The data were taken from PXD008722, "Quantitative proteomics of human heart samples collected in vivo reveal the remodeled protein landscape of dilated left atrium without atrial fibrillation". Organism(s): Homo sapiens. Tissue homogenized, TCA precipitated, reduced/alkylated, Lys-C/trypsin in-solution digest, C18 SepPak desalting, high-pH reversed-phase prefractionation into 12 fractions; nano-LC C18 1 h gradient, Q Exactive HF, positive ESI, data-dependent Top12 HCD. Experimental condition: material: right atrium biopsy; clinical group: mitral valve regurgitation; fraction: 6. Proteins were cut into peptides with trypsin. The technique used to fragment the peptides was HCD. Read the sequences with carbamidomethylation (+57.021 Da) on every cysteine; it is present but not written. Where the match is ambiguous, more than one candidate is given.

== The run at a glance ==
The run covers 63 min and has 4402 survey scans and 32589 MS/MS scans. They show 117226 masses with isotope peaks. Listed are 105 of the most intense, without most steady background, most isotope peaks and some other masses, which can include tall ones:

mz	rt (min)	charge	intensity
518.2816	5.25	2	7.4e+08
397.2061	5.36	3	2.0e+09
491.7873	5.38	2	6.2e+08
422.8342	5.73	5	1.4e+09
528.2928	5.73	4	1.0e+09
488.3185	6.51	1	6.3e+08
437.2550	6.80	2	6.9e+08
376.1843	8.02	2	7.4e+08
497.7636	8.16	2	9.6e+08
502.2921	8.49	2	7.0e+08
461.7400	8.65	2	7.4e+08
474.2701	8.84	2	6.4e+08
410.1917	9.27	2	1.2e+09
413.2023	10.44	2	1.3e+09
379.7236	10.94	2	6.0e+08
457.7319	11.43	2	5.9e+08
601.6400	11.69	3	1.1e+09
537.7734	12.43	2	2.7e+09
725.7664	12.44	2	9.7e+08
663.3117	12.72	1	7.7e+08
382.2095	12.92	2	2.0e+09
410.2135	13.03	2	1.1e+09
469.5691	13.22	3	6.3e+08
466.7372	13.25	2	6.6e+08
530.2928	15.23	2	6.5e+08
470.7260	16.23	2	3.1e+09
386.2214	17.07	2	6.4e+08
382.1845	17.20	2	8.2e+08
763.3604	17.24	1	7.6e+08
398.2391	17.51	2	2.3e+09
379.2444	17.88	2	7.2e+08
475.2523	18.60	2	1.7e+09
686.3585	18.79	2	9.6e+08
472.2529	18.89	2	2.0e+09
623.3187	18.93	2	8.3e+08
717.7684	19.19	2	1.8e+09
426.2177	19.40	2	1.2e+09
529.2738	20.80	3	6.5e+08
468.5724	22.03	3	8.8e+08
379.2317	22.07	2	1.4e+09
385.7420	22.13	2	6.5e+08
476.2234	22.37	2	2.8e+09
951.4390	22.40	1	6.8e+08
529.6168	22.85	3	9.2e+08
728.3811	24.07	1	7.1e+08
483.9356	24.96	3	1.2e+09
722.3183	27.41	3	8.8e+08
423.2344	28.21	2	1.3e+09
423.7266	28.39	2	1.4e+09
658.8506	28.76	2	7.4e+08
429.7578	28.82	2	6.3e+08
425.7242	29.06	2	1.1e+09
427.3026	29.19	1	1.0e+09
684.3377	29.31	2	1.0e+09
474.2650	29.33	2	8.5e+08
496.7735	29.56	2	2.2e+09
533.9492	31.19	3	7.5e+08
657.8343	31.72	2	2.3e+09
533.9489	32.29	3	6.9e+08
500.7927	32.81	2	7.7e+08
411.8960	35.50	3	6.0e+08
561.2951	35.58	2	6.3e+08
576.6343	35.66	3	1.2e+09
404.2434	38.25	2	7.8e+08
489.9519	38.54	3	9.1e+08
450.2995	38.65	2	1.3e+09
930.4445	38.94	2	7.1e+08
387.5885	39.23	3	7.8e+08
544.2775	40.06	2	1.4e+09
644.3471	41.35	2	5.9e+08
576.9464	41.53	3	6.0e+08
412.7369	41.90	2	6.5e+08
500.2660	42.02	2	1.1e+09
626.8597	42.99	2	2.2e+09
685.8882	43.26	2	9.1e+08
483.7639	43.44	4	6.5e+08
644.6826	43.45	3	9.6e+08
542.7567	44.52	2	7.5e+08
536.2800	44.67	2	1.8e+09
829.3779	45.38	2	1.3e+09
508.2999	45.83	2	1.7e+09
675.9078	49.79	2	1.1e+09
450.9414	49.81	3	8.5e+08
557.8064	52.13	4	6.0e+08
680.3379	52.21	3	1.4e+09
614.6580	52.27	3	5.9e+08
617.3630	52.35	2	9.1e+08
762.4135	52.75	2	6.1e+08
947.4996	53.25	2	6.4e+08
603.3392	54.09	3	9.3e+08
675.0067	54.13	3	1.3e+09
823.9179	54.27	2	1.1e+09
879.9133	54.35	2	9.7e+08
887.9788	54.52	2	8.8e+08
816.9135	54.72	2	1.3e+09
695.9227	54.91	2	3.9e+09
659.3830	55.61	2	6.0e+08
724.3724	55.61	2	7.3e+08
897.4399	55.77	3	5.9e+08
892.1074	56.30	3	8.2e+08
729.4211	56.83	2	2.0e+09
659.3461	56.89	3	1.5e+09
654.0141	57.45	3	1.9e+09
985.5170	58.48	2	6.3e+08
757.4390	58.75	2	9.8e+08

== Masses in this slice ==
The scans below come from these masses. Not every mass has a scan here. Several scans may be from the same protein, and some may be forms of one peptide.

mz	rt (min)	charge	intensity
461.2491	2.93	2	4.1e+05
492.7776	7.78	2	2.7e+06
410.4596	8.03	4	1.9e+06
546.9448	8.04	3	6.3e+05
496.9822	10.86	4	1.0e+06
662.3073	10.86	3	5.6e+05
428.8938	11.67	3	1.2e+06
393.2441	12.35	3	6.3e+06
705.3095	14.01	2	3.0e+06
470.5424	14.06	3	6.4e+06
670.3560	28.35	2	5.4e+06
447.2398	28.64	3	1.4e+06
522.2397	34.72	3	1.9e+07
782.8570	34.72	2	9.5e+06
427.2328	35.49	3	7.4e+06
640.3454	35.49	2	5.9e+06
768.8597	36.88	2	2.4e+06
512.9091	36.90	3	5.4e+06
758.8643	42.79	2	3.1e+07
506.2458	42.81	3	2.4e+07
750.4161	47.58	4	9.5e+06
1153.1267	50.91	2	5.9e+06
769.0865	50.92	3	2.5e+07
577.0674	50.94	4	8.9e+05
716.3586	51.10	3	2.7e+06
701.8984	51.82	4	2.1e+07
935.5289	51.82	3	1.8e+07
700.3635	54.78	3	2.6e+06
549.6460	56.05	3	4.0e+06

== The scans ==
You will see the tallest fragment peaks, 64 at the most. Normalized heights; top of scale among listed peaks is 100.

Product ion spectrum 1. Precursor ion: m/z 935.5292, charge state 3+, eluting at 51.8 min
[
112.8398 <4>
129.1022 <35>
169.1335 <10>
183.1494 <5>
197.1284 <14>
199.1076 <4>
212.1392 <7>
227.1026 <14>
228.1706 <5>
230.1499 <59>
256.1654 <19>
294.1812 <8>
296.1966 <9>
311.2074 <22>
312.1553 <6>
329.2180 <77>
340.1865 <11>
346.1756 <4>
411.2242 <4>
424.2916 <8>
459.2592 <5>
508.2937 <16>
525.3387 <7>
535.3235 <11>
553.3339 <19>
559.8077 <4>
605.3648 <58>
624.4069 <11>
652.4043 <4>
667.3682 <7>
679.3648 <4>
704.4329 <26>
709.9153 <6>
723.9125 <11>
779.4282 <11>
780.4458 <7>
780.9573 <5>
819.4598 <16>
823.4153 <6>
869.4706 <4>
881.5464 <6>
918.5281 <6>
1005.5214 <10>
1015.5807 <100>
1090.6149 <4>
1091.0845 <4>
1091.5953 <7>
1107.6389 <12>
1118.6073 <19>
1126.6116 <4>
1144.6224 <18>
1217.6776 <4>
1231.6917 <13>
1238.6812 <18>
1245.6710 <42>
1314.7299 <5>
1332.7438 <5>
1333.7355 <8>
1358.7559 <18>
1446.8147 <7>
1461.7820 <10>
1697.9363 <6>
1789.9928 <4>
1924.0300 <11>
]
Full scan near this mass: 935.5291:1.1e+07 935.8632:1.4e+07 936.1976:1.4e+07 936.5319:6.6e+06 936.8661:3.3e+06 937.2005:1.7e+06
Peptide: TKVPVVKEPEPEIITEPVDVPTFLK (99%)
Peak identities: 129.1022 y1-H2O, 169.1335 VP-CO internal, 197.1284 VP internal, 199.1076 PT internal, 212.1392 b2-H2O, 227.1026 EP internal, 228.1706 KV internal, 230.1499 b2, 294.1812 y5-H2O++, 296.1966 VPV internal, 311.2074 b3-H2O, 312.1553 PVD internal, 329.2180 b3, 340.1865 PEI internal, 346.1756 PTF internal, 411.2242 PVDV internal, 424.2916 KVPV internal, 459.2592 PTFL internal, 508.2937 y9++, 525.3387 b5, 553.3339 PVVKE internal, 605.3648 y5, 624.4069 b6, 667.3682 b12++, 679.3648 PEPEII internal, 704.4329 y6, 723.9125 b13++, 819.4598 y7, 881.5464 b8, 918.5281 y8, 1015.5807 y9, 1090.6149 b10-NH3, 1091.0845 y19++, 1091.5953 b20-H2O++, 1107.6389 b10, 1126.6116 y10-H2O, 1144.6224 y10, 1238.6812 y22++, 1245.6710 y11, 1333.7355 b12, 1358.7559 y12, 1446.8147 b13, 1697.9363 y15, 1789.9928 b16, 1924.0300 y17

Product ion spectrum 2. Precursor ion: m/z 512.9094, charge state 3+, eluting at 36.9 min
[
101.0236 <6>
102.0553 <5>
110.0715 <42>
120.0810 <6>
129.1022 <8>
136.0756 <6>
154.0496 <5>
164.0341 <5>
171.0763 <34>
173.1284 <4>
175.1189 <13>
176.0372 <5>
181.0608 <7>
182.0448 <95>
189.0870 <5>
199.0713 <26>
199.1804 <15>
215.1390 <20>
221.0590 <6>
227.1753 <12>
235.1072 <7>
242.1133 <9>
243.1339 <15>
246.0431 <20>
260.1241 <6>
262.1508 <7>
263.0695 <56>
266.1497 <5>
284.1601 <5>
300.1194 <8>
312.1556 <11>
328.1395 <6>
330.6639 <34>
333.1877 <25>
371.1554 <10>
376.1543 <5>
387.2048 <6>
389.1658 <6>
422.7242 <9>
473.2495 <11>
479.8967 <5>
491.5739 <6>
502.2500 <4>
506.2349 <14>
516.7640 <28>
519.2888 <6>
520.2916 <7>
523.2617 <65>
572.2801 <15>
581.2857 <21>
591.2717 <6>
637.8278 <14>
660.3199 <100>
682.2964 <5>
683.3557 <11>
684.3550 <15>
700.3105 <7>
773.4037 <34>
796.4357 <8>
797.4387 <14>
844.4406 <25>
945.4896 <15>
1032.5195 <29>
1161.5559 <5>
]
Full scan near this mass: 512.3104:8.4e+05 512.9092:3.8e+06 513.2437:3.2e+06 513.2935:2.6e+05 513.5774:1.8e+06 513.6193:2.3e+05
Peptide: DM[Oxidation]LESTAIHW[Trp->Kynurenin]ASR (90%)
Peak identities: 102.0553 imm(E), 110.0715 imm(H), 171.0763 ST-H2O internal, 175.1189 y1, 189.0870 ST internal, 199.0713 b2-CH4SO, 215.1390 LE-CO internal, 242.1133 STA-H2O internal, 243.1339 LE internal, 260.1241 STA internal, 262.1508 y2, 263.0695 b2, 312.1556 b3-CH4SO, 328.1395 HW[Trp->Kynurenin] internal, 330.6639 y5++, 333.1877 y3, 376.1543 b3, 387.2048 y6++, 389.1658 ESTA internal, 422.7242 y7++, 473.2495 y8++, 491.5739 precursor-CH4SO+++, 506.2349 y4-NH3, 516.7640 y9++, 523.2617 y4, 572.2801 y10-H2O++, 581.2857 y10++, 637.8278 y11++, 660.3199 y5, 700.3105 b7-CH4SO, 773.4037 y6, 844.4406 y7, 945.4896 y8, 1032.5195 y9, 1161.5559 y10

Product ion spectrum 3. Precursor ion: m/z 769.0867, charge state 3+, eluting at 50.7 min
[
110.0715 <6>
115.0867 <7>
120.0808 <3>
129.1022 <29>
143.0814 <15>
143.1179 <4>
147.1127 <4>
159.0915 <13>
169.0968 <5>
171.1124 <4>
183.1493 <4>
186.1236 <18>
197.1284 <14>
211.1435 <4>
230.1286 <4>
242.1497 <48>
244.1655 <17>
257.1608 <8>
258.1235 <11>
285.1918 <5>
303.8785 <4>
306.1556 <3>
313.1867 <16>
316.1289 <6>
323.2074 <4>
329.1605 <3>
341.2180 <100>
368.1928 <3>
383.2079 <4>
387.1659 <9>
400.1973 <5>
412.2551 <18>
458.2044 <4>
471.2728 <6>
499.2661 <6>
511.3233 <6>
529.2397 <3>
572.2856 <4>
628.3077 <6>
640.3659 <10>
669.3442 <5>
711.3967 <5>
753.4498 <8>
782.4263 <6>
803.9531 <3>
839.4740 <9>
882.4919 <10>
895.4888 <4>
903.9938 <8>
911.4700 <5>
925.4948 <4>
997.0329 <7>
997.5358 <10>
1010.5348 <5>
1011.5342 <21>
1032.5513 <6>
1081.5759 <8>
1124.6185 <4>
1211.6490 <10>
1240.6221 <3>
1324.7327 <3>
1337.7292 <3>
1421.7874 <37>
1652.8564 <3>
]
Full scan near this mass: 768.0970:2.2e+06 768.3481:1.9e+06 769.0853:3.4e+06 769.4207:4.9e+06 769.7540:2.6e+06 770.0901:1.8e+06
Peptide: AAVAWEAGKPLSIEEIEVAPPK (99%)
Peak identities: 115.0867 a2, 129.1022 y1-H2O, 143.0814 b2, 147.1127 y1, 159.0915 imm(W), 169.0968 AP internal, 171.1124 y3++, 183.1493 PL-CO internal, 186.1236 GK internal, 211.1435 PL internal, 230.1286 AW-CO internal, 242.1497 b3, 244.1655 y2, 257.1608 AGK internal, 258.1235 AW internal, 285.1918 a4, 313.1867 b4, 316.1289 WE internal, 323.2074 y3-H2O, 341.2180 y3, 387.1659 AWE internal, 412.2551 y4, 458.2044 AWEA internal, 471.2728 a5, 499.2661 b5, 511.3233 y5, 628.3077 b6, 640.3659 y6, 669.3442 PLSIEE internal, 711.3967 y13++, 753.4498 y7, 803.9531 y15++, 839.4740 y16++, 882.4919 y8, 895.4888 y17-NH3++, 903.9938 y17++, 997.0329 y18++, 997.5358 y18++ iso1, 1011.5342 y9, 1032.5513 y19++, 1124.6185 y10, 1211.6490 y11, 1324.7327 y12, 1421.7874 y13

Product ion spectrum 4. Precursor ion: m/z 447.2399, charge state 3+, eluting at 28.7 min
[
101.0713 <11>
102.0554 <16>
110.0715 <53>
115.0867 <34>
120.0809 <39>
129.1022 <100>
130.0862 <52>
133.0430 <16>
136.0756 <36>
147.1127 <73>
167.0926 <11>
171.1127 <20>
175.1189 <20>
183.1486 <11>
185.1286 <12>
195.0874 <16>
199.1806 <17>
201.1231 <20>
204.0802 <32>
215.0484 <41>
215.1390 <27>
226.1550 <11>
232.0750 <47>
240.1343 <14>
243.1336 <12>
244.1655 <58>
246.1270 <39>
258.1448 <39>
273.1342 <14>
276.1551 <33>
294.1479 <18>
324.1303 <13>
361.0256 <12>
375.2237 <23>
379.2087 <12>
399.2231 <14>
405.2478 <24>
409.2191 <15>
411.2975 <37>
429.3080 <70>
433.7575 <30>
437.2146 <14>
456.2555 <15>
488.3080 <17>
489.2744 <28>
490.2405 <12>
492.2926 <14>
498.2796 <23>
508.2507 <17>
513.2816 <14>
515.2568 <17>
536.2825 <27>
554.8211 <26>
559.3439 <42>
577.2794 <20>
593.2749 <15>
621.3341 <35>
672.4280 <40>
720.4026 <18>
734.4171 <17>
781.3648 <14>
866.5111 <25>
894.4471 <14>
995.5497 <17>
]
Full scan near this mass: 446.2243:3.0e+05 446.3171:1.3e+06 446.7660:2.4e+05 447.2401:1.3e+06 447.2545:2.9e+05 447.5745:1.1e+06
Peptide: ACLEGHLAIVEK (99%)
Peak identities: 102.0554 imm(E), 110.0715 imm(H), 129.1022 y1-H2O, 130.0862 y1-NH3, 133.0430 imm(C(cam)), 147.1127 y1, 204.0802 a2, 232.0750 b2, 258.1448 y2-H2O, 276.1551 y2, 324.1303 EGH internal, 375.2237 y3, 379.2087 GHLA internal, 405.2478 y7++, 433.7575 y8++, 437.2146 LEGH internal, 488.3080 y4, 489.2744 y9-H2O++, 498.2796 y9++, 554.8211 y10++, 559.3439 y5, 672.4280 y6, 781.3648 b7, 866.5111 y8, 995.5497 y9

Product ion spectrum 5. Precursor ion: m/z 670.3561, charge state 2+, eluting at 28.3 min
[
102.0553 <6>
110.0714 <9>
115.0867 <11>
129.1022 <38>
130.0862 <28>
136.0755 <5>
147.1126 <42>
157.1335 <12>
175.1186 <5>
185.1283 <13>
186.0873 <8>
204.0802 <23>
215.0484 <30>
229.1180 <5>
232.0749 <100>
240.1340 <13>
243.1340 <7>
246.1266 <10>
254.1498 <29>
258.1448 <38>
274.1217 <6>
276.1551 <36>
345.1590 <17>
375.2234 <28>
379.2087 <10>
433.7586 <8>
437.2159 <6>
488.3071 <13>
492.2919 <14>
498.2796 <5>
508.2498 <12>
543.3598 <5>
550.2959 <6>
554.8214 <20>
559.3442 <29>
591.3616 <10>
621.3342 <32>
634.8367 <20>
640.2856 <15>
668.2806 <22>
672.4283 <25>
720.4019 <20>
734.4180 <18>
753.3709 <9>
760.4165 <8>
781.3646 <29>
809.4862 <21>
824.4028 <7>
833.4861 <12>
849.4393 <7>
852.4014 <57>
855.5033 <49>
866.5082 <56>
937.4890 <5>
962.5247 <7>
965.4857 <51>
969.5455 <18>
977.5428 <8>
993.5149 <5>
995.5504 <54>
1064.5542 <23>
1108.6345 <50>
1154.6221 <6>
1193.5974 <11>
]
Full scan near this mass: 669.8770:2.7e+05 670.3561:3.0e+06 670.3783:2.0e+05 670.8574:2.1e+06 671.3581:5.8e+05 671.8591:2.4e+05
The same neutral mass as scan 4, at another charge and at about the same time. The peaks in common include scan 4's y4, y5, y6, y8, y8++, y9, y9++ and y10++.
Peptide: ACLEGHLAIVEK (99%)
Peak identities: 102.0553 imm(E), 110.0714 imm(H), 129.1022 y1-H2O, 130.0862 y1-NH3, 147.1126 y1, 157.1335 LA-CO internal, 185.1283 LA internal, 204.0802 a2, 229.1180 VE internal, 232.0749 b2, 243.1340 LE internal, 246.1266 CL-CO internal, 258.1448 y2-H2O, 274.1217 CL internal, 276.1551 y2, 345.1590 b3, 375.2234 y3, 379.2087 GHLA internal, 433.7586 y8++, 437.2159 LEGH internal, 488.3071 y4, 498.2796 y9++, 554.8214 y10++, 559.3442 y5, 634.8367 y11++, 640.2856 a6, 668.2806 b6, 672.4283 y6, 753.3709 a7, 781.3646 b7, 809.4862 y7, 824.4028 a8, 852.4014 b8, 866.5082 y8, 937.4890 a9, 965.4857 b9, 977.5428 y9-H2O, 995.5504 y9, 1064.5542 b10, 1108.6345 y10, 1193.5974 b11

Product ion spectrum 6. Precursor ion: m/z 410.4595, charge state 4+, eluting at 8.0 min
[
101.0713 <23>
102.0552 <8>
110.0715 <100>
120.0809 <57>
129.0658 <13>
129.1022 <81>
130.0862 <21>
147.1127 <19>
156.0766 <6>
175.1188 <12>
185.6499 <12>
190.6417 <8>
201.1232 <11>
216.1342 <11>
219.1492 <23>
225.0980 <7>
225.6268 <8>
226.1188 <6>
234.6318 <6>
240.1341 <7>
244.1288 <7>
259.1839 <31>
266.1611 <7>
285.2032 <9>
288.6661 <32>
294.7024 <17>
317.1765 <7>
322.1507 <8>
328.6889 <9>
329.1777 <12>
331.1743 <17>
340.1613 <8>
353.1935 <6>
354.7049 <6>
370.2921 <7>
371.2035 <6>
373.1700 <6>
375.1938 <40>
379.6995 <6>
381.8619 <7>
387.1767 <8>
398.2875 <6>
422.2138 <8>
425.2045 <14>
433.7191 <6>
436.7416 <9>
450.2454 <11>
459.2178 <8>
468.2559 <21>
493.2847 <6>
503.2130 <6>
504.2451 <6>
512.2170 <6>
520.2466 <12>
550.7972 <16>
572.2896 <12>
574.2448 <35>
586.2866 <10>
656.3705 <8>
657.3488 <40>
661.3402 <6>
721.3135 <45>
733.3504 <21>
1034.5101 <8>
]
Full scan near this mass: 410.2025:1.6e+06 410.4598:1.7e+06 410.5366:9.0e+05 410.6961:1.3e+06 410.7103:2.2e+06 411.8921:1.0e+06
Peptide: RKLFACEEHPSHK (99%)
Peak identities: 102.0552 imm(E), 110.0715 imm(H), 120.0809 imm(F), 129.1022 y1-H2O, 130.0862 y1-NH3, 147.1127 y1, 190.6417 b3-H2O++, 225.6268 y4-H2O++, 226.1188 y4-NH3++, 234.6318 y4++, 266.1611 y2-H2O, 285.2032 b2, 322.1507 HPS internal, 353.1935 y3-H2O, 370.2921 a3, 371.2035 y3, 398.2875 b3, 450.2454 y4-H2O, 468.2559 y4, 503.2130 y8-H2O++, 512.2170 y8++, 586.2866 b9++, 733.3504 y12-NH3++, 1034.5101 b8

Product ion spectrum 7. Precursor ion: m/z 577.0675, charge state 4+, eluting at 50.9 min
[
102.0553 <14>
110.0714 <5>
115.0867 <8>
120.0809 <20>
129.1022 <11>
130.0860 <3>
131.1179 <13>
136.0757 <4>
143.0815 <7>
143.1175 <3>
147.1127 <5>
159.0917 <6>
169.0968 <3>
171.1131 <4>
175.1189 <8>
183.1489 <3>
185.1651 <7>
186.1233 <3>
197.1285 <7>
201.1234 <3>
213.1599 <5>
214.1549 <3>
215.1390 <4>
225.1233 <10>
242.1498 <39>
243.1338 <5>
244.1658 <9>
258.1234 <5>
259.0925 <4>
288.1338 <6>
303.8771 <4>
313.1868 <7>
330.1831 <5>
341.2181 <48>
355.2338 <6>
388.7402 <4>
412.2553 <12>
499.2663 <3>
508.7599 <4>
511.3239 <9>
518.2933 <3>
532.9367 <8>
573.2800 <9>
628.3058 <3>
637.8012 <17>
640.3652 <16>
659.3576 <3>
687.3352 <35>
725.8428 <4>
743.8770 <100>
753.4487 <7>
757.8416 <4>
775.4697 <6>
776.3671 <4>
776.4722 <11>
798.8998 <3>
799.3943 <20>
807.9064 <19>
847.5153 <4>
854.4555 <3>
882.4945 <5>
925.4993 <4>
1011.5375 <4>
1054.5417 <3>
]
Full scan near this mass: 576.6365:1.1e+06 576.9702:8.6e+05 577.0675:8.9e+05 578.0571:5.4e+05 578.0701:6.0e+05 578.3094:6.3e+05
The same neutral mass as scan 3, in a different charge state and at about the same time. Recurring here: that scan's y3, y3++, y4, y5, y6, y7, y8 and y9.
Peptide: AAVAWEAGKPLSIEEIEVAPPK (99%)
Peak identities: 102.0553 imm(E), 115.0867 a2, 129.1022 y1-H2O, 130.0860 y1-NH3, 143.0815 b2, 147.1127 y1, 159.0917 imm(W), 171.1131 y3++, 214.1549 a3, 242.1498 b3, 244.1658 y2, 313.1868 b4, 341.2181 y3, 412.2553 y4, 499.2663 b5, 511.3239 y5, 628.3058 b6, 640.3652 y6, 753.4487 y7, 882.4945 y8, 1011.5375 y9

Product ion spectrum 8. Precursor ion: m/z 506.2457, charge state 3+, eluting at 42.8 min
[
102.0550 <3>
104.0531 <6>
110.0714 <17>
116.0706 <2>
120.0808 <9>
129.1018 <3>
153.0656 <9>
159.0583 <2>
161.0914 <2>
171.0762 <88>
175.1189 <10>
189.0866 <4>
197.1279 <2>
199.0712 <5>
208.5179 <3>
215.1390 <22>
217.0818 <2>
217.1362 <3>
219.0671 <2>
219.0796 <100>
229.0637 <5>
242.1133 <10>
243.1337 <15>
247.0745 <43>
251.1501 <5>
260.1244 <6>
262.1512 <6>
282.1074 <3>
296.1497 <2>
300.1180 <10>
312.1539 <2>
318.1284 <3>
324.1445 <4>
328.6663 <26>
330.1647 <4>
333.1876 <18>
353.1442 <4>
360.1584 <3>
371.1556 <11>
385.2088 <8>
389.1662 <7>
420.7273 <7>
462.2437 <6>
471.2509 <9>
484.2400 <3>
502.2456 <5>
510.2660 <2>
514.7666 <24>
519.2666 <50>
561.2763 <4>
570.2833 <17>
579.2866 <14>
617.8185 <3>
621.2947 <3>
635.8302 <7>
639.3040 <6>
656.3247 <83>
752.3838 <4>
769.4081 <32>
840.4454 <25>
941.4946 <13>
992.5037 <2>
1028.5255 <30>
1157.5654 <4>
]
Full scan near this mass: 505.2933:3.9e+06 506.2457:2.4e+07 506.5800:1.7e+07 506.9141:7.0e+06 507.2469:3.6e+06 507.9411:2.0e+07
Relative to scan 2, the neutral mass is about 19.99 Da lighter. Recurring here: that scan's y1, y2 and y3.
Peptide: DMLESTAIHWASR (99%)
Peak identities: 102.0550 imm(E), 104.0531 imm(M), 110.0714 imm(H), 161.0914 ST-CO internal, 171.0762 ST-H2O internal, 175.1189 y1, 189.0866 ST internal, 199.0712 ES-H2O internal, 215.1390 LE-CO internal, 217.0818 ES internal, 219.0796 a2, 229.0637 b2-H2O, 242.1133 STA-H2O internal, 243.1337 LE internal, 247.0745 b2, 251.1501 IH internal, 260.1244 STA internal, 262.1512 y2, 296.1497 HW-CO internal, 300.1180 EST-H2O internal, 312.1539 LES-H2O internal, 318.1284 EST internal, 324.1445 HW internal, 328.6663 y5++, 330.1647 LES internal, 333.1876 y3, 360.1584 b3, 385.2088 y6++, 389.1662 ESTA internal, 420.7273 y7++, 462.2437 y8-H2O++, 471.2509 y8++, 502.2456 y4-NH3, 514.7666 y9++, 519.2666 y4, 570.2833 y10-H2O++, 579.2866 y10++, 635.8302 y11++, 639.3040 y5-NH3, 656.3247 y5, 752.3838 y6-NH3, 769.4081 y6, 840.4454 y7, 941.4946 y8, 1028.5255 y9, 1157.5654 y10

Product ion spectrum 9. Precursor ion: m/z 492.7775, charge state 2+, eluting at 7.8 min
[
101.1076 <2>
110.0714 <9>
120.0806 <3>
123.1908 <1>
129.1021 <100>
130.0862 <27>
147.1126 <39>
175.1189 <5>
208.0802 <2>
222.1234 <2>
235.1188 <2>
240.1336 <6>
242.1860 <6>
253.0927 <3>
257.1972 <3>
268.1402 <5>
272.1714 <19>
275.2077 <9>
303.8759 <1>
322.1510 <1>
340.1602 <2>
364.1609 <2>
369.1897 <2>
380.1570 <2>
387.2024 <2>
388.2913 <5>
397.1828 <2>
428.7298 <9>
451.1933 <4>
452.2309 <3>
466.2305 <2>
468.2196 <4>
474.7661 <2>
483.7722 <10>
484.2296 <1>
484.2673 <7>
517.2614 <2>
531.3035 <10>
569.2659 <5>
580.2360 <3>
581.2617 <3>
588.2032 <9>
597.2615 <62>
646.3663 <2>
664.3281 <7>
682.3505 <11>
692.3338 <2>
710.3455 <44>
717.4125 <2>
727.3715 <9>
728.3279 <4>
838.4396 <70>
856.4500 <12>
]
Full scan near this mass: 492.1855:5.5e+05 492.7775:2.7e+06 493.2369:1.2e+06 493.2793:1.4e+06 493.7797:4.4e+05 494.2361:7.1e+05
Peptide: [Gln->pyro-Glu]-QREAELKK (99%)
Peak identities: 101.1076 imm(K), 129.1021 y1-H2O, 130.0862 y1-NH3, 147.1126 y1, 242.1860 LK internal, 257.1972 y2-H2O, 268.1402 b2, 275.2077 y2, 369.1897 a3, 380.1570 b3-NH3, 388.2913 y3, 397.1828 b3, 451.1933 b4-NH3, 468.2196 b4, 483.7722 precursor-H2O++, 484.2673 precursor-NH3++, 569.2659 a5, 580.2360 b5-NH3, 597.2615 b5, 682.3505 a6, 692.3338 b6-H2O, 710.3455 b6, 717.4125 y6, 838.4396 b7

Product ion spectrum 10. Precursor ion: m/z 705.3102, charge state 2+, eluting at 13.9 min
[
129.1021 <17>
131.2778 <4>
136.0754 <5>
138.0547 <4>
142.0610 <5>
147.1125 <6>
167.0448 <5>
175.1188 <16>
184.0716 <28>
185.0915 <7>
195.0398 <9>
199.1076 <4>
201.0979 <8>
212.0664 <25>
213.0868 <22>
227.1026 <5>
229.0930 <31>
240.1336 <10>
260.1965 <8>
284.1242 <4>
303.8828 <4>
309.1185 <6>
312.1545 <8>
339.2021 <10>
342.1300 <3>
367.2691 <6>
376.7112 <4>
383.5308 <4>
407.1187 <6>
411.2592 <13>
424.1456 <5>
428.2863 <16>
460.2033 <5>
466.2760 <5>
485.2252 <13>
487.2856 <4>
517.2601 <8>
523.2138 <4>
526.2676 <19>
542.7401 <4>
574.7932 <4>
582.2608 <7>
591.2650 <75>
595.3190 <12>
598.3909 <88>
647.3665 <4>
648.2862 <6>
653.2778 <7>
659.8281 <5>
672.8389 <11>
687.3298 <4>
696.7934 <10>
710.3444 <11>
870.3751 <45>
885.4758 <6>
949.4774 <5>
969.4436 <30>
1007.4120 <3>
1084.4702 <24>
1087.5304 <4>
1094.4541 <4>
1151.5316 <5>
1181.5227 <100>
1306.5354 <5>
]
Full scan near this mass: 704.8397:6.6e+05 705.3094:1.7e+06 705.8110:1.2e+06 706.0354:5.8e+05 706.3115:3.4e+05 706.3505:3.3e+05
Peptide: NNPDVCDEYKR (99%)
Peak identities: 136.0754 imm(Y), 175.1188 y1, 185.0915 PD-CO internal, 201.0979 a2, 212.0664 b2-NH3, 213.0868 PD internal, 229.0930 b2, 309.1185 b3-NH3, 312.1545 PDV internal, 424.1456 b4-NH3, 466.2760 y3, 485.2252 y7++, 523.2138 b5-NH3, 542.7401 y8++, 582.2608 y9-H2O++, 591.2650 y9++, 595.3190 y4, 648.2862 y10++, 696.7934 precursor-NH3++, 710.3444 y5, 870.3751 y6, 969.4436 y7, 1084.4702 y8, 1181.5227 y9

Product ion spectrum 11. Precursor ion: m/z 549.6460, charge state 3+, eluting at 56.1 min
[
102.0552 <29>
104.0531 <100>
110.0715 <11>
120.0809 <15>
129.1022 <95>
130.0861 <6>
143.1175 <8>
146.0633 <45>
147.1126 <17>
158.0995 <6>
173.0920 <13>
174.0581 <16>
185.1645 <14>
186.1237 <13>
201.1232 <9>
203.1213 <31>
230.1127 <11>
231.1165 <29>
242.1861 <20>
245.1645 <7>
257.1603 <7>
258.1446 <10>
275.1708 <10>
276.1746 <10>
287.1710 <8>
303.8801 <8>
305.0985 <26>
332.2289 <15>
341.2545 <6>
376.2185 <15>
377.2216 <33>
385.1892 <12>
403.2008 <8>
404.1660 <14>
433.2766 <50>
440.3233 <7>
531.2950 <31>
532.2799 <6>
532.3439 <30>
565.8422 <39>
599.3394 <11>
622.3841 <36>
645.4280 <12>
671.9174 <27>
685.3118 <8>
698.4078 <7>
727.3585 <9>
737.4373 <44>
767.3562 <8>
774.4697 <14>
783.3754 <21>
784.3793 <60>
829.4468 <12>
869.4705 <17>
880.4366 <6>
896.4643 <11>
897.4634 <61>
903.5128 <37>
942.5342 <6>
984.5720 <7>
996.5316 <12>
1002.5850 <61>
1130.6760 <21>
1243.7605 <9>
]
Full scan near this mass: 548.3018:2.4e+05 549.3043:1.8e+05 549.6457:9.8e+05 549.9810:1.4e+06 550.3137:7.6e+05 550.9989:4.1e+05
Peptide: [Acetyl]-MMVLKVEELVTGKK (99%)
Peak identities: 102.0552 imm(E), 104.0531 imm(M), 129.1022 y1-H2O, 130.0861 y1-NH3, 146.0633 a1, 147.1126 y1, 174.0581 b1, 186.1237 GK internal, 201.1232 VT internal, 203.1213 MV-CO internal, 231.1165 MV internal, 242.1861 LK internal, 258.1446 VTG internal, 287.1710 TGK internal, 305.0985 b2, 332.2289 y3, 341.2545 VLK internal, 404.1660 b3, 433.2766 y4, 440.3233 VLKV internal, 532.3439 y5, 565.8422 y10++, 622.3841 y11++, 645.4280 y6, 671.9174 y12++, 737.4373 y13++, 774.4697 y7, 903.5128 y8, 984.5720 y9-H2O, 1002.5850 y9, 1130.6760 y10, 1243.7605 y11

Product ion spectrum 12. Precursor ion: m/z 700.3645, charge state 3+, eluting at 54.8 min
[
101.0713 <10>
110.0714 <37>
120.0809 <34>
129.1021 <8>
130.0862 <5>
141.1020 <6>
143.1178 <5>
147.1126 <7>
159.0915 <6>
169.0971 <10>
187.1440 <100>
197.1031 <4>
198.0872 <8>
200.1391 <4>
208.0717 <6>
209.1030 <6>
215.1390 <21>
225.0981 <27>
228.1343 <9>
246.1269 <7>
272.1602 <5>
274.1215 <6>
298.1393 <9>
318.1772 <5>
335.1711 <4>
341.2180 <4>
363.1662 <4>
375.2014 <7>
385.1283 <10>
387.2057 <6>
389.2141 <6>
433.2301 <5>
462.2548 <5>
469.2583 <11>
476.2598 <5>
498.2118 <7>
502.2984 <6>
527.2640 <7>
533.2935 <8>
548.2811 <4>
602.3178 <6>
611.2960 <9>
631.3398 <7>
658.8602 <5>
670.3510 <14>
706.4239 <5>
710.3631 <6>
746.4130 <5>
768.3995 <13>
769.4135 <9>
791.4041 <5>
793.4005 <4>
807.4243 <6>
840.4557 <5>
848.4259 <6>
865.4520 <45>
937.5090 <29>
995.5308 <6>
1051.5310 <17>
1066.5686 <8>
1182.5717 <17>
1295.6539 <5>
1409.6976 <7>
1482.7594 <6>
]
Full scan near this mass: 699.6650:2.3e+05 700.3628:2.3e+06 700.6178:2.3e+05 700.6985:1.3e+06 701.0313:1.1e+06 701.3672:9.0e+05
Peptide: TLGSAFLNIMWPHEIANGK (99%)
Peak identities: 110.0714 imm(H), 120.0809 imm(F), 129.1021 y1-H2O, 130.0862 y1-NH3, 147.1126 y1, 159.0915 imm(W), 187.1440 a2, 200.1391 LN-CO internal, 215.1390 b2, 228.1343 LN internal, 272.1602 b3, 318.1772 y3, 341.2180 LNI internal, 363.1662 GSAF internal, 375.2014 FLN internal, 389.2141 y4, 433.2301 y8++, 502.2984 y5, 548.2811 PHEIA internal, 631.3398 y6, 768.3995 y7, 848.4259 y8-NH3, 865.4520 y8, 1051.5310 y9, 1182.5717 y10, 1295.6539 y11, 1409.6976 y12

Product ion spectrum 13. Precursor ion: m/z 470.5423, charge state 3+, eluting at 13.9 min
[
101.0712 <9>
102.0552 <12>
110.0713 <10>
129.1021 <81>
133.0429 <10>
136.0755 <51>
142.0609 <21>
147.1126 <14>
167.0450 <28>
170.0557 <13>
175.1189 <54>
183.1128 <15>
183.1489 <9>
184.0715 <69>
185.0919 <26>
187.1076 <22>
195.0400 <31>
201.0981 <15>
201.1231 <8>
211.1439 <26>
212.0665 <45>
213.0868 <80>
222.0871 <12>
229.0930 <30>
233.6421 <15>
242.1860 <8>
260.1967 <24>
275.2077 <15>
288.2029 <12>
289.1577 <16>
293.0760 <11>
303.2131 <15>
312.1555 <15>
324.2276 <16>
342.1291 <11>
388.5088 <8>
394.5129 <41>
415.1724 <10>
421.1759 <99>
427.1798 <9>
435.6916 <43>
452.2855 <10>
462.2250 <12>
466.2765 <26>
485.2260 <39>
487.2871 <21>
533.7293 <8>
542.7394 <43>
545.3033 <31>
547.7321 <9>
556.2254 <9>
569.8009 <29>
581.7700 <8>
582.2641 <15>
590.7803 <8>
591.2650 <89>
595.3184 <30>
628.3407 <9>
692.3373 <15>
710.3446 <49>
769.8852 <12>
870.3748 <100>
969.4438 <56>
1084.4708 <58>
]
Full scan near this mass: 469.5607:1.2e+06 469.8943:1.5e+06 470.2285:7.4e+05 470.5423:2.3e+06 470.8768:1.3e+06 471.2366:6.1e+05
The same neutral mass as scan 10, in a different charge state and at about the same time. Recurring here: that scan's y4, y5, y6, y7, y7++, y8, y8++ and y9++.
Peptide: NNPDVCDEYKR (99%)
Peak identities: 102.0552 imm(E), 133.0429 imm(C(cam)), 136.0755 imm(Y), 175.1189 y1, 185.0919 PD-CO internal, 201.0981 a2, 212.0665 b2-NH3, 213.0868 PD internal, 229.0930 b2, 233.6421 y3++, 289.1577 y4-H2O++, 303.2131 y2, 312.1555 PDV internal, 394.5129 y9+++, 427.1798 y6-NH3++, 435.6916 y6++, 466.2765 y3, 485.2260 y7++, 533.7293 y8-H2O++, 542.7394 y8++, 582.2641 y9-H2O++, 591.2650 y9++, 595.3184 y4, 692.3373 y5-H2O, 710.3446 y5, 870.3748 y6, 969.4438 y7, 1084.4708 y8

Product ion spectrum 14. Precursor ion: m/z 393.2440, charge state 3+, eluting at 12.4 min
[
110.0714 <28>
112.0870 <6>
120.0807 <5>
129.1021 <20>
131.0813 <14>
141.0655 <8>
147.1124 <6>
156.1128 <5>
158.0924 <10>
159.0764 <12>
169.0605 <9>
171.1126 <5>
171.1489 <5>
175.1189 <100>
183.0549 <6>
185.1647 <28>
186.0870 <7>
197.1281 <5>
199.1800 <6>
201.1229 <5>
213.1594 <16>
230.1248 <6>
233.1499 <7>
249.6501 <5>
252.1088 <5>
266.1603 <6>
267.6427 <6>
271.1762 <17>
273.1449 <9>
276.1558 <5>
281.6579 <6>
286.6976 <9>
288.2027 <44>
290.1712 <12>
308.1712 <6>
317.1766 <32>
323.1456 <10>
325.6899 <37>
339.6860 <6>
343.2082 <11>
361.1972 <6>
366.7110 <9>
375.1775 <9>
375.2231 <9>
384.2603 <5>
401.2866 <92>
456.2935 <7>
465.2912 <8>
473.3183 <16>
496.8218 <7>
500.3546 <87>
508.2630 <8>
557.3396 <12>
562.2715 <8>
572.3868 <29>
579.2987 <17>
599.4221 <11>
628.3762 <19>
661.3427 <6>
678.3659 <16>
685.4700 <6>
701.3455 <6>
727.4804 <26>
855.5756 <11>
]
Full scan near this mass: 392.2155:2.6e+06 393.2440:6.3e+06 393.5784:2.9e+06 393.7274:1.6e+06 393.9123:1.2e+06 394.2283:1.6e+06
Peptide: ANHKGAVVILR (99%)
Peak identities: 110.0714 imm(H), 112.0870 imm(R-NH3), 158.0924 a2, 169.0605 b2-NH3, 171.1126 AV internal, 175.1189 y1, 185.1647 VI-CO internal, 186.0870 b2, 213.1594 VI internal, 252.1088 NH internal, 266.1603 HK internal, 271.1762 y2-NH3, 288.2027 y2, 323.1456 b3, 339.6860 b7++, 384.2603 y3-NH3, 401.2866 y3, 496.8218 y9++, 500.3546 y4, 508.2630 b5, 562.2715 b6-NH3, 579.2987 b6, 599.4221 y5, 661.3427 b7-NH3, 678.3659 b7, 727.4804 y7, 855.5756 y8

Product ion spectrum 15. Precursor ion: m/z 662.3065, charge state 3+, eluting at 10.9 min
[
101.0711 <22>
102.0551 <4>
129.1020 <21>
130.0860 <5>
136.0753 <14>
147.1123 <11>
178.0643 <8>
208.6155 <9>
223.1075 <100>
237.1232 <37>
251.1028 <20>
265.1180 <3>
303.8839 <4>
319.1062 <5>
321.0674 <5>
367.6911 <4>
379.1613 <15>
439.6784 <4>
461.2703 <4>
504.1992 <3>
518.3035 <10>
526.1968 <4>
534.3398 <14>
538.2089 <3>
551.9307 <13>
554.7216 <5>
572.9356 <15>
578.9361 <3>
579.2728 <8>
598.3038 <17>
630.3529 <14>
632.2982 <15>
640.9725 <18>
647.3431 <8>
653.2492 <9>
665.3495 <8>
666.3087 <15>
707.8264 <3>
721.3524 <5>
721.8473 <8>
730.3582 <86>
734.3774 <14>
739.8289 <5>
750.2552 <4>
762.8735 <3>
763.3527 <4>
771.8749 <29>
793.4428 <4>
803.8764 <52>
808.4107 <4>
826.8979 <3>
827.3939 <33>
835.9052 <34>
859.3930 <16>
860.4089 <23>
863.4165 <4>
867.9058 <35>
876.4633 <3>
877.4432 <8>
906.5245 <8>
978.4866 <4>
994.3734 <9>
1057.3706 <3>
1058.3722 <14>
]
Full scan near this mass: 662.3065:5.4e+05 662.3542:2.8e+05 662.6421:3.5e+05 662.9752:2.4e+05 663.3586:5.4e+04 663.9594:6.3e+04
Peptide: SYQM[Oxidation]PVRDEESESQRK (99%)
Peak identities: 101.0711 imm(Q), 102.0551 imm(E), 129.1020 y1-H2O, 130.0860 y1-NH3, 136.0753 imm(Y), 147.1123 y1, 223.1075 a2, 251.1028 b2, 367.6911 y6++, 379.1613 b3, 518.3035 y4, 526.1968 b4, 578.9361 y14+++, 632.2982 y10++, 640.9725 precursor-CH4SO+++, 647.3431 y5, 721.3524 y12-H2O++, 721.8473 y12-NH3++, 730.3582 y12++, 734.3774 y6, 771.8749 y13-CH4SO++, 803.8764 y13++, 835.9052 y14-CH4SO++, 859.3930 y14-NH3++, 860.4089 b7-H2O, 863.4165 y7, 867.9058 y14++

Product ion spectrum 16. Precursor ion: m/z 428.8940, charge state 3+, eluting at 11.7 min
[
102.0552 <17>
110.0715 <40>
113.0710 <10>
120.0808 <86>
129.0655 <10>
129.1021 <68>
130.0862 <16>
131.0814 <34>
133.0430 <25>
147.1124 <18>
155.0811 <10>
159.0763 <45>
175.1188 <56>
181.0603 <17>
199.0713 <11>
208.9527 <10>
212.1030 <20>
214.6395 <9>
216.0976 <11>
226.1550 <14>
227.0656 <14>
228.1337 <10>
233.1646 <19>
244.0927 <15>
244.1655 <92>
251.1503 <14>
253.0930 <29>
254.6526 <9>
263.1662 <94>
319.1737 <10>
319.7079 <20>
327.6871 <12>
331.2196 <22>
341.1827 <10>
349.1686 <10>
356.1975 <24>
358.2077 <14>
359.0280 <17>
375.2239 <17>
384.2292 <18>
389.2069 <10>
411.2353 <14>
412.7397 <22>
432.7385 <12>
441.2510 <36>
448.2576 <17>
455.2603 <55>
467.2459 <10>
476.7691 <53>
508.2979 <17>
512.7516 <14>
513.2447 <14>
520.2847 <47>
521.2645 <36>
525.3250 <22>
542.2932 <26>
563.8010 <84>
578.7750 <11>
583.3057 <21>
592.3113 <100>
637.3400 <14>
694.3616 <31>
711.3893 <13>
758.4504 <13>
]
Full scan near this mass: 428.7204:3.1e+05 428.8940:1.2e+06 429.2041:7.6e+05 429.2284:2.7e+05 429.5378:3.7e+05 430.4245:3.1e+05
Peptide: TGSSGALGPPERR (99%)
Peak identities: 102.0552 imm(E), 131.0814 a2, 159.0763 b2, 175.1188 y1, 216.0976 SGA internal, 319.1737 y5-NH3++, 327.6871 y5++, 331.2196 y2, 356.1975 y6++, 412.7397 y7++, 448.2576 y8++, 476.7691 y9++, 520.2847 y10++, 563.8010 y11++, 583.3057 y12-H2O++, 592.3113 y12++, 637.3400 y5-NH3, 694.3616 y6-NH3, 711.3893 y6

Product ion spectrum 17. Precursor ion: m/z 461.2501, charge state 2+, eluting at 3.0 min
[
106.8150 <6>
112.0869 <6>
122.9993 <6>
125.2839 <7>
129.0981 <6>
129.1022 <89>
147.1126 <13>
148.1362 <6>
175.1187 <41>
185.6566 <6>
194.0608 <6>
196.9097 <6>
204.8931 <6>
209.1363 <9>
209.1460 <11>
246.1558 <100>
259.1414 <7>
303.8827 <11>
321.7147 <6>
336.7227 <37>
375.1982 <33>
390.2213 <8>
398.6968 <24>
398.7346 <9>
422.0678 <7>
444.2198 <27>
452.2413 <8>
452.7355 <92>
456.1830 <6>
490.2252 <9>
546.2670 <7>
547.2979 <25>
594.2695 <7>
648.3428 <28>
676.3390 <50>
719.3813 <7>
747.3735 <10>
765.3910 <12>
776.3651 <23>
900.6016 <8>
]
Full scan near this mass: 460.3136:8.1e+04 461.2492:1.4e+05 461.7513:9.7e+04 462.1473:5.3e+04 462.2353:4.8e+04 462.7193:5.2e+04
Peptide: KFRDEAR (98%)
Peak identities: 112.0869 imm(R-NH3), 175.1187 y1, 246.1558 y2, 259.1414 b2-NH3, 375.1982 y3, 452.2413 precursor-H2O++, 452.7355 precursor-NH3++, 490.2252 y4, 547.2979 b4, 648.3428 a5, 676.3390 b5, 719.3813 a6, 747.3735 b6, 776.3651 y6-NH3

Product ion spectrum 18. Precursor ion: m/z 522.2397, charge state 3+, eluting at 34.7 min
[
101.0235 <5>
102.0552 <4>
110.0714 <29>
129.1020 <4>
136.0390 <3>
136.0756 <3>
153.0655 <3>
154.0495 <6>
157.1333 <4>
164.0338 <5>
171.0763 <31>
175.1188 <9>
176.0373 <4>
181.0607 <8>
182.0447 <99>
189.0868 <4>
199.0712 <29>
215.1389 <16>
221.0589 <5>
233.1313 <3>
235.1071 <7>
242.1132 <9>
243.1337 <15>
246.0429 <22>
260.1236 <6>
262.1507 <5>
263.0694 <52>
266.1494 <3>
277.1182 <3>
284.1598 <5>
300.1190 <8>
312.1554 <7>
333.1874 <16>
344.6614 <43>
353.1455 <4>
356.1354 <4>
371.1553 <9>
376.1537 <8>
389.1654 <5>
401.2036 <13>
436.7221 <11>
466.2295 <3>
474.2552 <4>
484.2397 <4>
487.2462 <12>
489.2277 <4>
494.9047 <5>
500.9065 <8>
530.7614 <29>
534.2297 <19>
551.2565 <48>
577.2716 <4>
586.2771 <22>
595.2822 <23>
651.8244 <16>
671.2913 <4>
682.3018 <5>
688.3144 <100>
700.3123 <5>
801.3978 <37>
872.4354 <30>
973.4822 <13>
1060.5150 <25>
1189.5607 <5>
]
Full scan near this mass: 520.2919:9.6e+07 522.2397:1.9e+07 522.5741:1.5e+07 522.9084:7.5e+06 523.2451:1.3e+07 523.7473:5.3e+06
Compared with scan 2, the neutral mass is about 27.99 Da heavier. Shared peaks include that scan's b2, b3, y1, y2 and y3. Shifted by that mass, divided by the ion's charge: that scan's y4 to 551.2565, y5 to 688.3144, y5++ to 344.6614, y6 to 801.3978, y6++ to 401.2036.
Peptide: DM[Oxidation]LESTAIHW[Dioxidation]ASR (90%)
Peak identities: 102.0552 imm(E), 110.0714 imm(H), 171.0763 ST-H2O internal, 175.1188 y1, 189.0868 ST internal, 199.0712 b2-CH4SO, 215.1389 LE-CO internal, 242.1132 STA-H2O internal, 243.1337 LE internal, 260.1236 STA internal, 262.1507 y2, 263.0694 b2, 312.1554 b3-CH4SO, 333.1874 y3, 344.6614 y5++, 356.1354 HW[Dioxidation] internal, 376.1537 b3, 389.1654 ESTA internal, 401.2036 y6++, 436.7221 y7++, 487.2462 y8++, 500.9065 precursor-CH4SO+++, 530.7614 y9++, 534.2297 y4-NH3, 551.2565 y4, 586.2771 y10-H2O++, 595.2822 y10++, 651.8244 y11++, 671.2913 y5-NH3, 688.3144 y5, 700.3123 b7-CH4SO, 801.3978 y6, 872.4354 y7, 973.4822 y8, 1060.5150 y9, 1189.5607 y10

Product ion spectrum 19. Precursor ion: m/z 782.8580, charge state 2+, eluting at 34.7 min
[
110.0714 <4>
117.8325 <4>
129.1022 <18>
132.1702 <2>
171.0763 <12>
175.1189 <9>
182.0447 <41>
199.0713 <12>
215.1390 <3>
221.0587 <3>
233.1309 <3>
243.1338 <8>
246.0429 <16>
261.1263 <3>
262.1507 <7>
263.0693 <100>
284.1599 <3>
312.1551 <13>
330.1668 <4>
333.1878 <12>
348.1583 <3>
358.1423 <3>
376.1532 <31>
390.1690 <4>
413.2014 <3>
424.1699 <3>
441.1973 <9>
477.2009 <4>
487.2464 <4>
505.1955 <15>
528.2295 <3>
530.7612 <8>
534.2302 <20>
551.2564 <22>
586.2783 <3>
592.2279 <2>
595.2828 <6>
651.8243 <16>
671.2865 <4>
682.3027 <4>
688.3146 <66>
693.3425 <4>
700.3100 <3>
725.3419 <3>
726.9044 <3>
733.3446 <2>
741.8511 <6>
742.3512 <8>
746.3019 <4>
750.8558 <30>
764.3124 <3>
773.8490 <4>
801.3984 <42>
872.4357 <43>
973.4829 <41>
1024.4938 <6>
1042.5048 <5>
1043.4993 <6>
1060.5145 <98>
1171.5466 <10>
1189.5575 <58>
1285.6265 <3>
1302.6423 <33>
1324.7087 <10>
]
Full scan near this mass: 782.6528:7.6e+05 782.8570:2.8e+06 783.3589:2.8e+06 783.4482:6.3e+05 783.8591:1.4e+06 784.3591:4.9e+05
The same neutral mass as scan 18, at another charge and at about the same time. Shared peaks include scan 18's y7, y8, y8++, y9, y9++, y10, y10++ and y11++.
Peptide: DM[Oxidation]LESTAIHW[Dioxidation]ASR (90%)
Peak identities: 110.0714 imm(H), 175.1189 y1, 199.0713 b2-CH4SO, 215.1390 LE-CO internal, 233.1309 M[Oxidation]L-CO internal, 243.1338 LE internal, 261.1263 M[Oxidation]L internal, 262.1507 y2, 263.0693 b2, 312.1551 b3-CH4SO, 330.1668 LES internal, 333.1878 y3, 348.1583 a3, 358.1423 b3-H2O, 376.1532 b3, 390.1690 M[Oxidation]LE internal, 441.1973 b4-CH4SO, 477.2009 a4, 487.2464 y8++, 505.1955 b4, 528.2295 b5-CH4SO, 530.7612 y9++, 534.2302 y4-NH3, 551.2564 y4, 586.2783 y10-H2O++, 592.2279 b5, 595.2828 y10++, 651.8243 y11++, 671.2865 y5-NH3, 688.3146 y5, 693.3425 y12-CH4SO++, 700.3100 b7-CH4SO, 725.3419 y12++, 746.3019 b7-H2O, 750.8558 precursor-CH4SO++, 764.3124 b7, 773.8490 precursor-H2O++, 801.3984 y6, 872.4357 y7, 973.4829 y8, 1042.5048 y9-H2O, 1043.4993 y9-H2O iso1, 1060.5145 y9, 1171.5466 y10-H2O, 1189.5575 y10, 1285.6265 y11-NH3, 1302.6423 y11

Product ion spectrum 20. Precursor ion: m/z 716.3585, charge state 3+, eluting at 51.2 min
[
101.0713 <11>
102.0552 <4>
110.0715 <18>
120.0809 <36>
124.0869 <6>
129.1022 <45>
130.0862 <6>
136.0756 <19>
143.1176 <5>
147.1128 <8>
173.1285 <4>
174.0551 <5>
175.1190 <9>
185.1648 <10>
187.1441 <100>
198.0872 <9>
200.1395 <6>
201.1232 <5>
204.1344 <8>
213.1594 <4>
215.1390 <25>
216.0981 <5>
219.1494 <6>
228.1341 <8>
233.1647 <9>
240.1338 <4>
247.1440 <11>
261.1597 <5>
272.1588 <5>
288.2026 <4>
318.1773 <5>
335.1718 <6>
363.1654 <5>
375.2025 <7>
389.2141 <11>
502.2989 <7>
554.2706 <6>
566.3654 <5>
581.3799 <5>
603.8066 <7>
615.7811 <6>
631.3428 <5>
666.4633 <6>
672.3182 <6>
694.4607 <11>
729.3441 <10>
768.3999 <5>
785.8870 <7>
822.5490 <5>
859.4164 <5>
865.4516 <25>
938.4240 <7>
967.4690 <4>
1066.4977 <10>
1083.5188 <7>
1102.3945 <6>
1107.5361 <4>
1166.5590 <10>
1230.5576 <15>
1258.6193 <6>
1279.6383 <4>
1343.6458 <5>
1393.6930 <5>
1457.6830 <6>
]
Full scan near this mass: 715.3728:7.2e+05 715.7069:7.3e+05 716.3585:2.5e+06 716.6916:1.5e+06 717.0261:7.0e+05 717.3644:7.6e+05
Relative to scan 12, this peptide measures about 47.98 Da heavier. Shared peaks include scan 12's b3, y1, y3, y4, y5, y6, y7 and y8. Shifted by that mass: scan 12's y10 to 1230.5576, y11 to 1343.6458, y12 to 1457.6830.
Peptide: TLGSAFLNIM[Oxidation]W[Dioxidation]PHEIANGK (90%)
Peak identities: 102.0552 imm(E), 110.0715 imm(H), 120.0809 imm(F), 129.1022 y1-H2O, 130.0862 y1-NH3, 147.1128 y1, 187.1441 a2, 198.0872 GSA-H2O internal, 200.1395 LN-CO internal, 204.1344 y2, 215.1390 b2, 216.0981 GSA internal, 228.1341 LN internal, 233.1647 FL-CO internal, 261.1597 FL internal, 272.1588 b3, 318.1773 y3, 363.1654 GSAF internal, 375.2025 FLN internal, 389.2141 y4, 502.2989 y5, 615.7811 y10++, 631.3428 y6, 672.3182 y11++, 729.3441 y12++, 768.3999 y7, 785.8870 y13++, 859.4164 y14++, 865.4516 y8, 1066.4977 y9-NH3, 1083.5188 y9, 1166.5590 y10-CH4SO, 1230.5576 y10, 1279.6383 y11-CH4SO, 1343.6458 y11, 1393.6930 y12-CH4SO, 1457.6830 y12

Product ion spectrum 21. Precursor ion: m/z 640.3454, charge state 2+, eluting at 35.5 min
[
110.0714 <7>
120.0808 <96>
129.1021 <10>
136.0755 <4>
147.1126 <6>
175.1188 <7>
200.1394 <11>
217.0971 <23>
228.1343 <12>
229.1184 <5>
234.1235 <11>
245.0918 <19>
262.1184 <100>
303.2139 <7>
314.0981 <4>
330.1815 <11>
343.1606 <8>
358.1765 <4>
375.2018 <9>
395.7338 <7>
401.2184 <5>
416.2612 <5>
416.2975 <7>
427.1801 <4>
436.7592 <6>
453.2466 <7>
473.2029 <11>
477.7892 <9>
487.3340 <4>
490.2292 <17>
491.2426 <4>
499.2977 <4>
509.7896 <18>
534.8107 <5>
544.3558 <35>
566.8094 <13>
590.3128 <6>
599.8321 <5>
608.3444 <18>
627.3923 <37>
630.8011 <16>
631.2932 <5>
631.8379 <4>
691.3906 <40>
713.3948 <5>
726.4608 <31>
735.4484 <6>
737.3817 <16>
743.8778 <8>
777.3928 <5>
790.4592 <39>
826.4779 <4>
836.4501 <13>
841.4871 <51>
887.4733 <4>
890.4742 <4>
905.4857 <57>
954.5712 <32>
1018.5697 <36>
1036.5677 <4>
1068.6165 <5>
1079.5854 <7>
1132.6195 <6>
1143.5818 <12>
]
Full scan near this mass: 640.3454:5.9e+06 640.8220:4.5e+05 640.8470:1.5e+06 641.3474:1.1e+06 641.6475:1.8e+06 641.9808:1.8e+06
Peptide: FNLDVM[Oxidation]GALRK (99%)
Peak identities: 120.0808 imm(F), 129.1021 y1-H2O, 147.1126 y1, 200.1394 NL-CO internal, 228.1343 NL internal, 229.1184 LD internal, 234.1235 a2, 245.0918 b2-NH3, 262.1184 b2, 303.2139 y2, 343.1606 NLD internal, 358.1765 b3-NH3, 375.2018 b3, 395.7338 y7++, 416.2975 y3, 453.2466 y8++, 473.2029 b4-NH3, 477.7892 y9-CH4SO++, 487.3340 y4, 490.2292 b4, 509.7896 y9++, 534.8107 y10-CH4SO++, 544.3558 y5, 566.8094 y10++, 608.3444 precursor-CH4SO++, 627.3923 y6-CH4SO, 691.3906 y6, 726.4608 y7-CH4SO, 790.4592 y7, 841.4871 y8-CH4SO, 887.4733 y8-H2O, 905.4857 y8, 954.5712 y9-CH4SO, 1018.5697 y9, 1068.6165 y10-CH4SO, 1132.6195 y10

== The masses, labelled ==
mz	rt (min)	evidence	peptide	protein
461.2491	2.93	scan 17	KFRDEAR	TIMM44
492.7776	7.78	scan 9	[Gln->pyro-Glu]-QREAELKK	ANKRD1
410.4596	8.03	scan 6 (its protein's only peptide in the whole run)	RKLFACEEHPSHK	BAG5 (rests on one peptide)
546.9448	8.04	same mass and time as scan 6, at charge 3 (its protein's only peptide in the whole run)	RKLFACEEHPSHK	BAG5 (rests on one peptide)
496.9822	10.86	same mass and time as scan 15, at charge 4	SYQM[Oxidation]PVRDEESESQRK	PPP1R12C
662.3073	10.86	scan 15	SYQM[Oxidation]PVRDEESESQRK	PPP1R12C
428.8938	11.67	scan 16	TGSSGALGPPERR	PPP1R12C
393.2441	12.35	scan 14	ANHKGAVVILR	ITGA7
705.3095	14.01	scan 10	NNPDVCDEYKR	ANKRD1
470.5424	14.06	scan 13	NNPDVCDEYKR	ANKRD1
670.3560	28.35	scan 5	ACLEGHLAIVEK	ANKRD1
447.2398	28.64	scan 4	ACLEGHLAIVEK	ANKRD1
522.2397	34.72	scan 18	DM[Oxidation]LESTAIHW[Dioxidation]ASR	ANKRD1
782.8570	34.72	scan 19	DM[Oxidation]LESTAIHW[Dioxidation]ASR	ANKRD1
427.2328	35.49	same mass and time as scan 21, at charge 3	FNLDVM[Oxidation]GALRK	ITGA7
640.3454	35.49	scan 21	FNLDVM[Oxidation]GALRK	ITGA7
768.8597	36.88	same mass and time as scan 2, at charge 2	DM[Oxidation]LESTAIHW[Trp->Kynurenin]ASR	ANKRD1
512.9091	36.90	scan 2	DM[Oxidation]LESTAIHW[Trp->Kynurenin]ASR	ANKRD1
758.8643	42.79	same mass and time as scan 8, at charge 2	DMLESTAIHWASR	ANKRD1
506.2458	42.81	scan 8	DMLESTAIHWASR	ANKRD1
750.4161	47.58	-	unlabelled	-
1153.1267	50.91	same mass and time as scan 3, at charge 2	AAVAWEAGKPLSIEEIEVAPPK	ADH5
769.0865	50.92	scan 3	AAVAWEAGKPLSIEEIEVAPPK	ADH5
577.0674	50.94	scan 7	AAVAWEAGKPLSIEEIEVAPPK	ADH5
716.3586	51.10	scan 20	TLGSAFLNIM[Oxidation]W[Dioxidation]PHEIANGK	ITGA7
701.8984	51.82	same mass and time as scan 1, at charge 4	TKVPVVKEPEPEIITEPVDVPTFLK	ANKRD1
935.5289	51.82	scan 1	TKVPVVKEPEPEIITEPVDVPTFLK	ANKRD1
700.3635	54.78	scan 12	TLGSAFLNIMWPHEIANGK	ITGA7
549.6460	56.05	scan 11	[Acetyl]-MMVLKVEELVTGKK	ANKRD1

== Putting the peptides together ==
- Scans 1, 2, 4, 5, 8, 9, 10, 11, 13, 18 and 19: 6 peptides of Ankyrin repeat domain-containing protein 1 (ANKRD1, Q15327). These scans cover residues 1-14, 65-72, 102-126, 144-154, 160-171 and 183-195 of its 319 residues.
- Scans 12, 14, 20 and 21: 3 peptides of Integrin alpha-7 (ITGA7, Q13683). These scans cover residues 34-44, 332-342 and 899-917 of its 1181 residues.
- Scans 15 and 16: 2 peptides of Protein phosphatase 1 regulatory subunit 12C (PPP1R12C, Q9BZL4). These scans cover residues 425-437 and 532-547 of its 782 residues.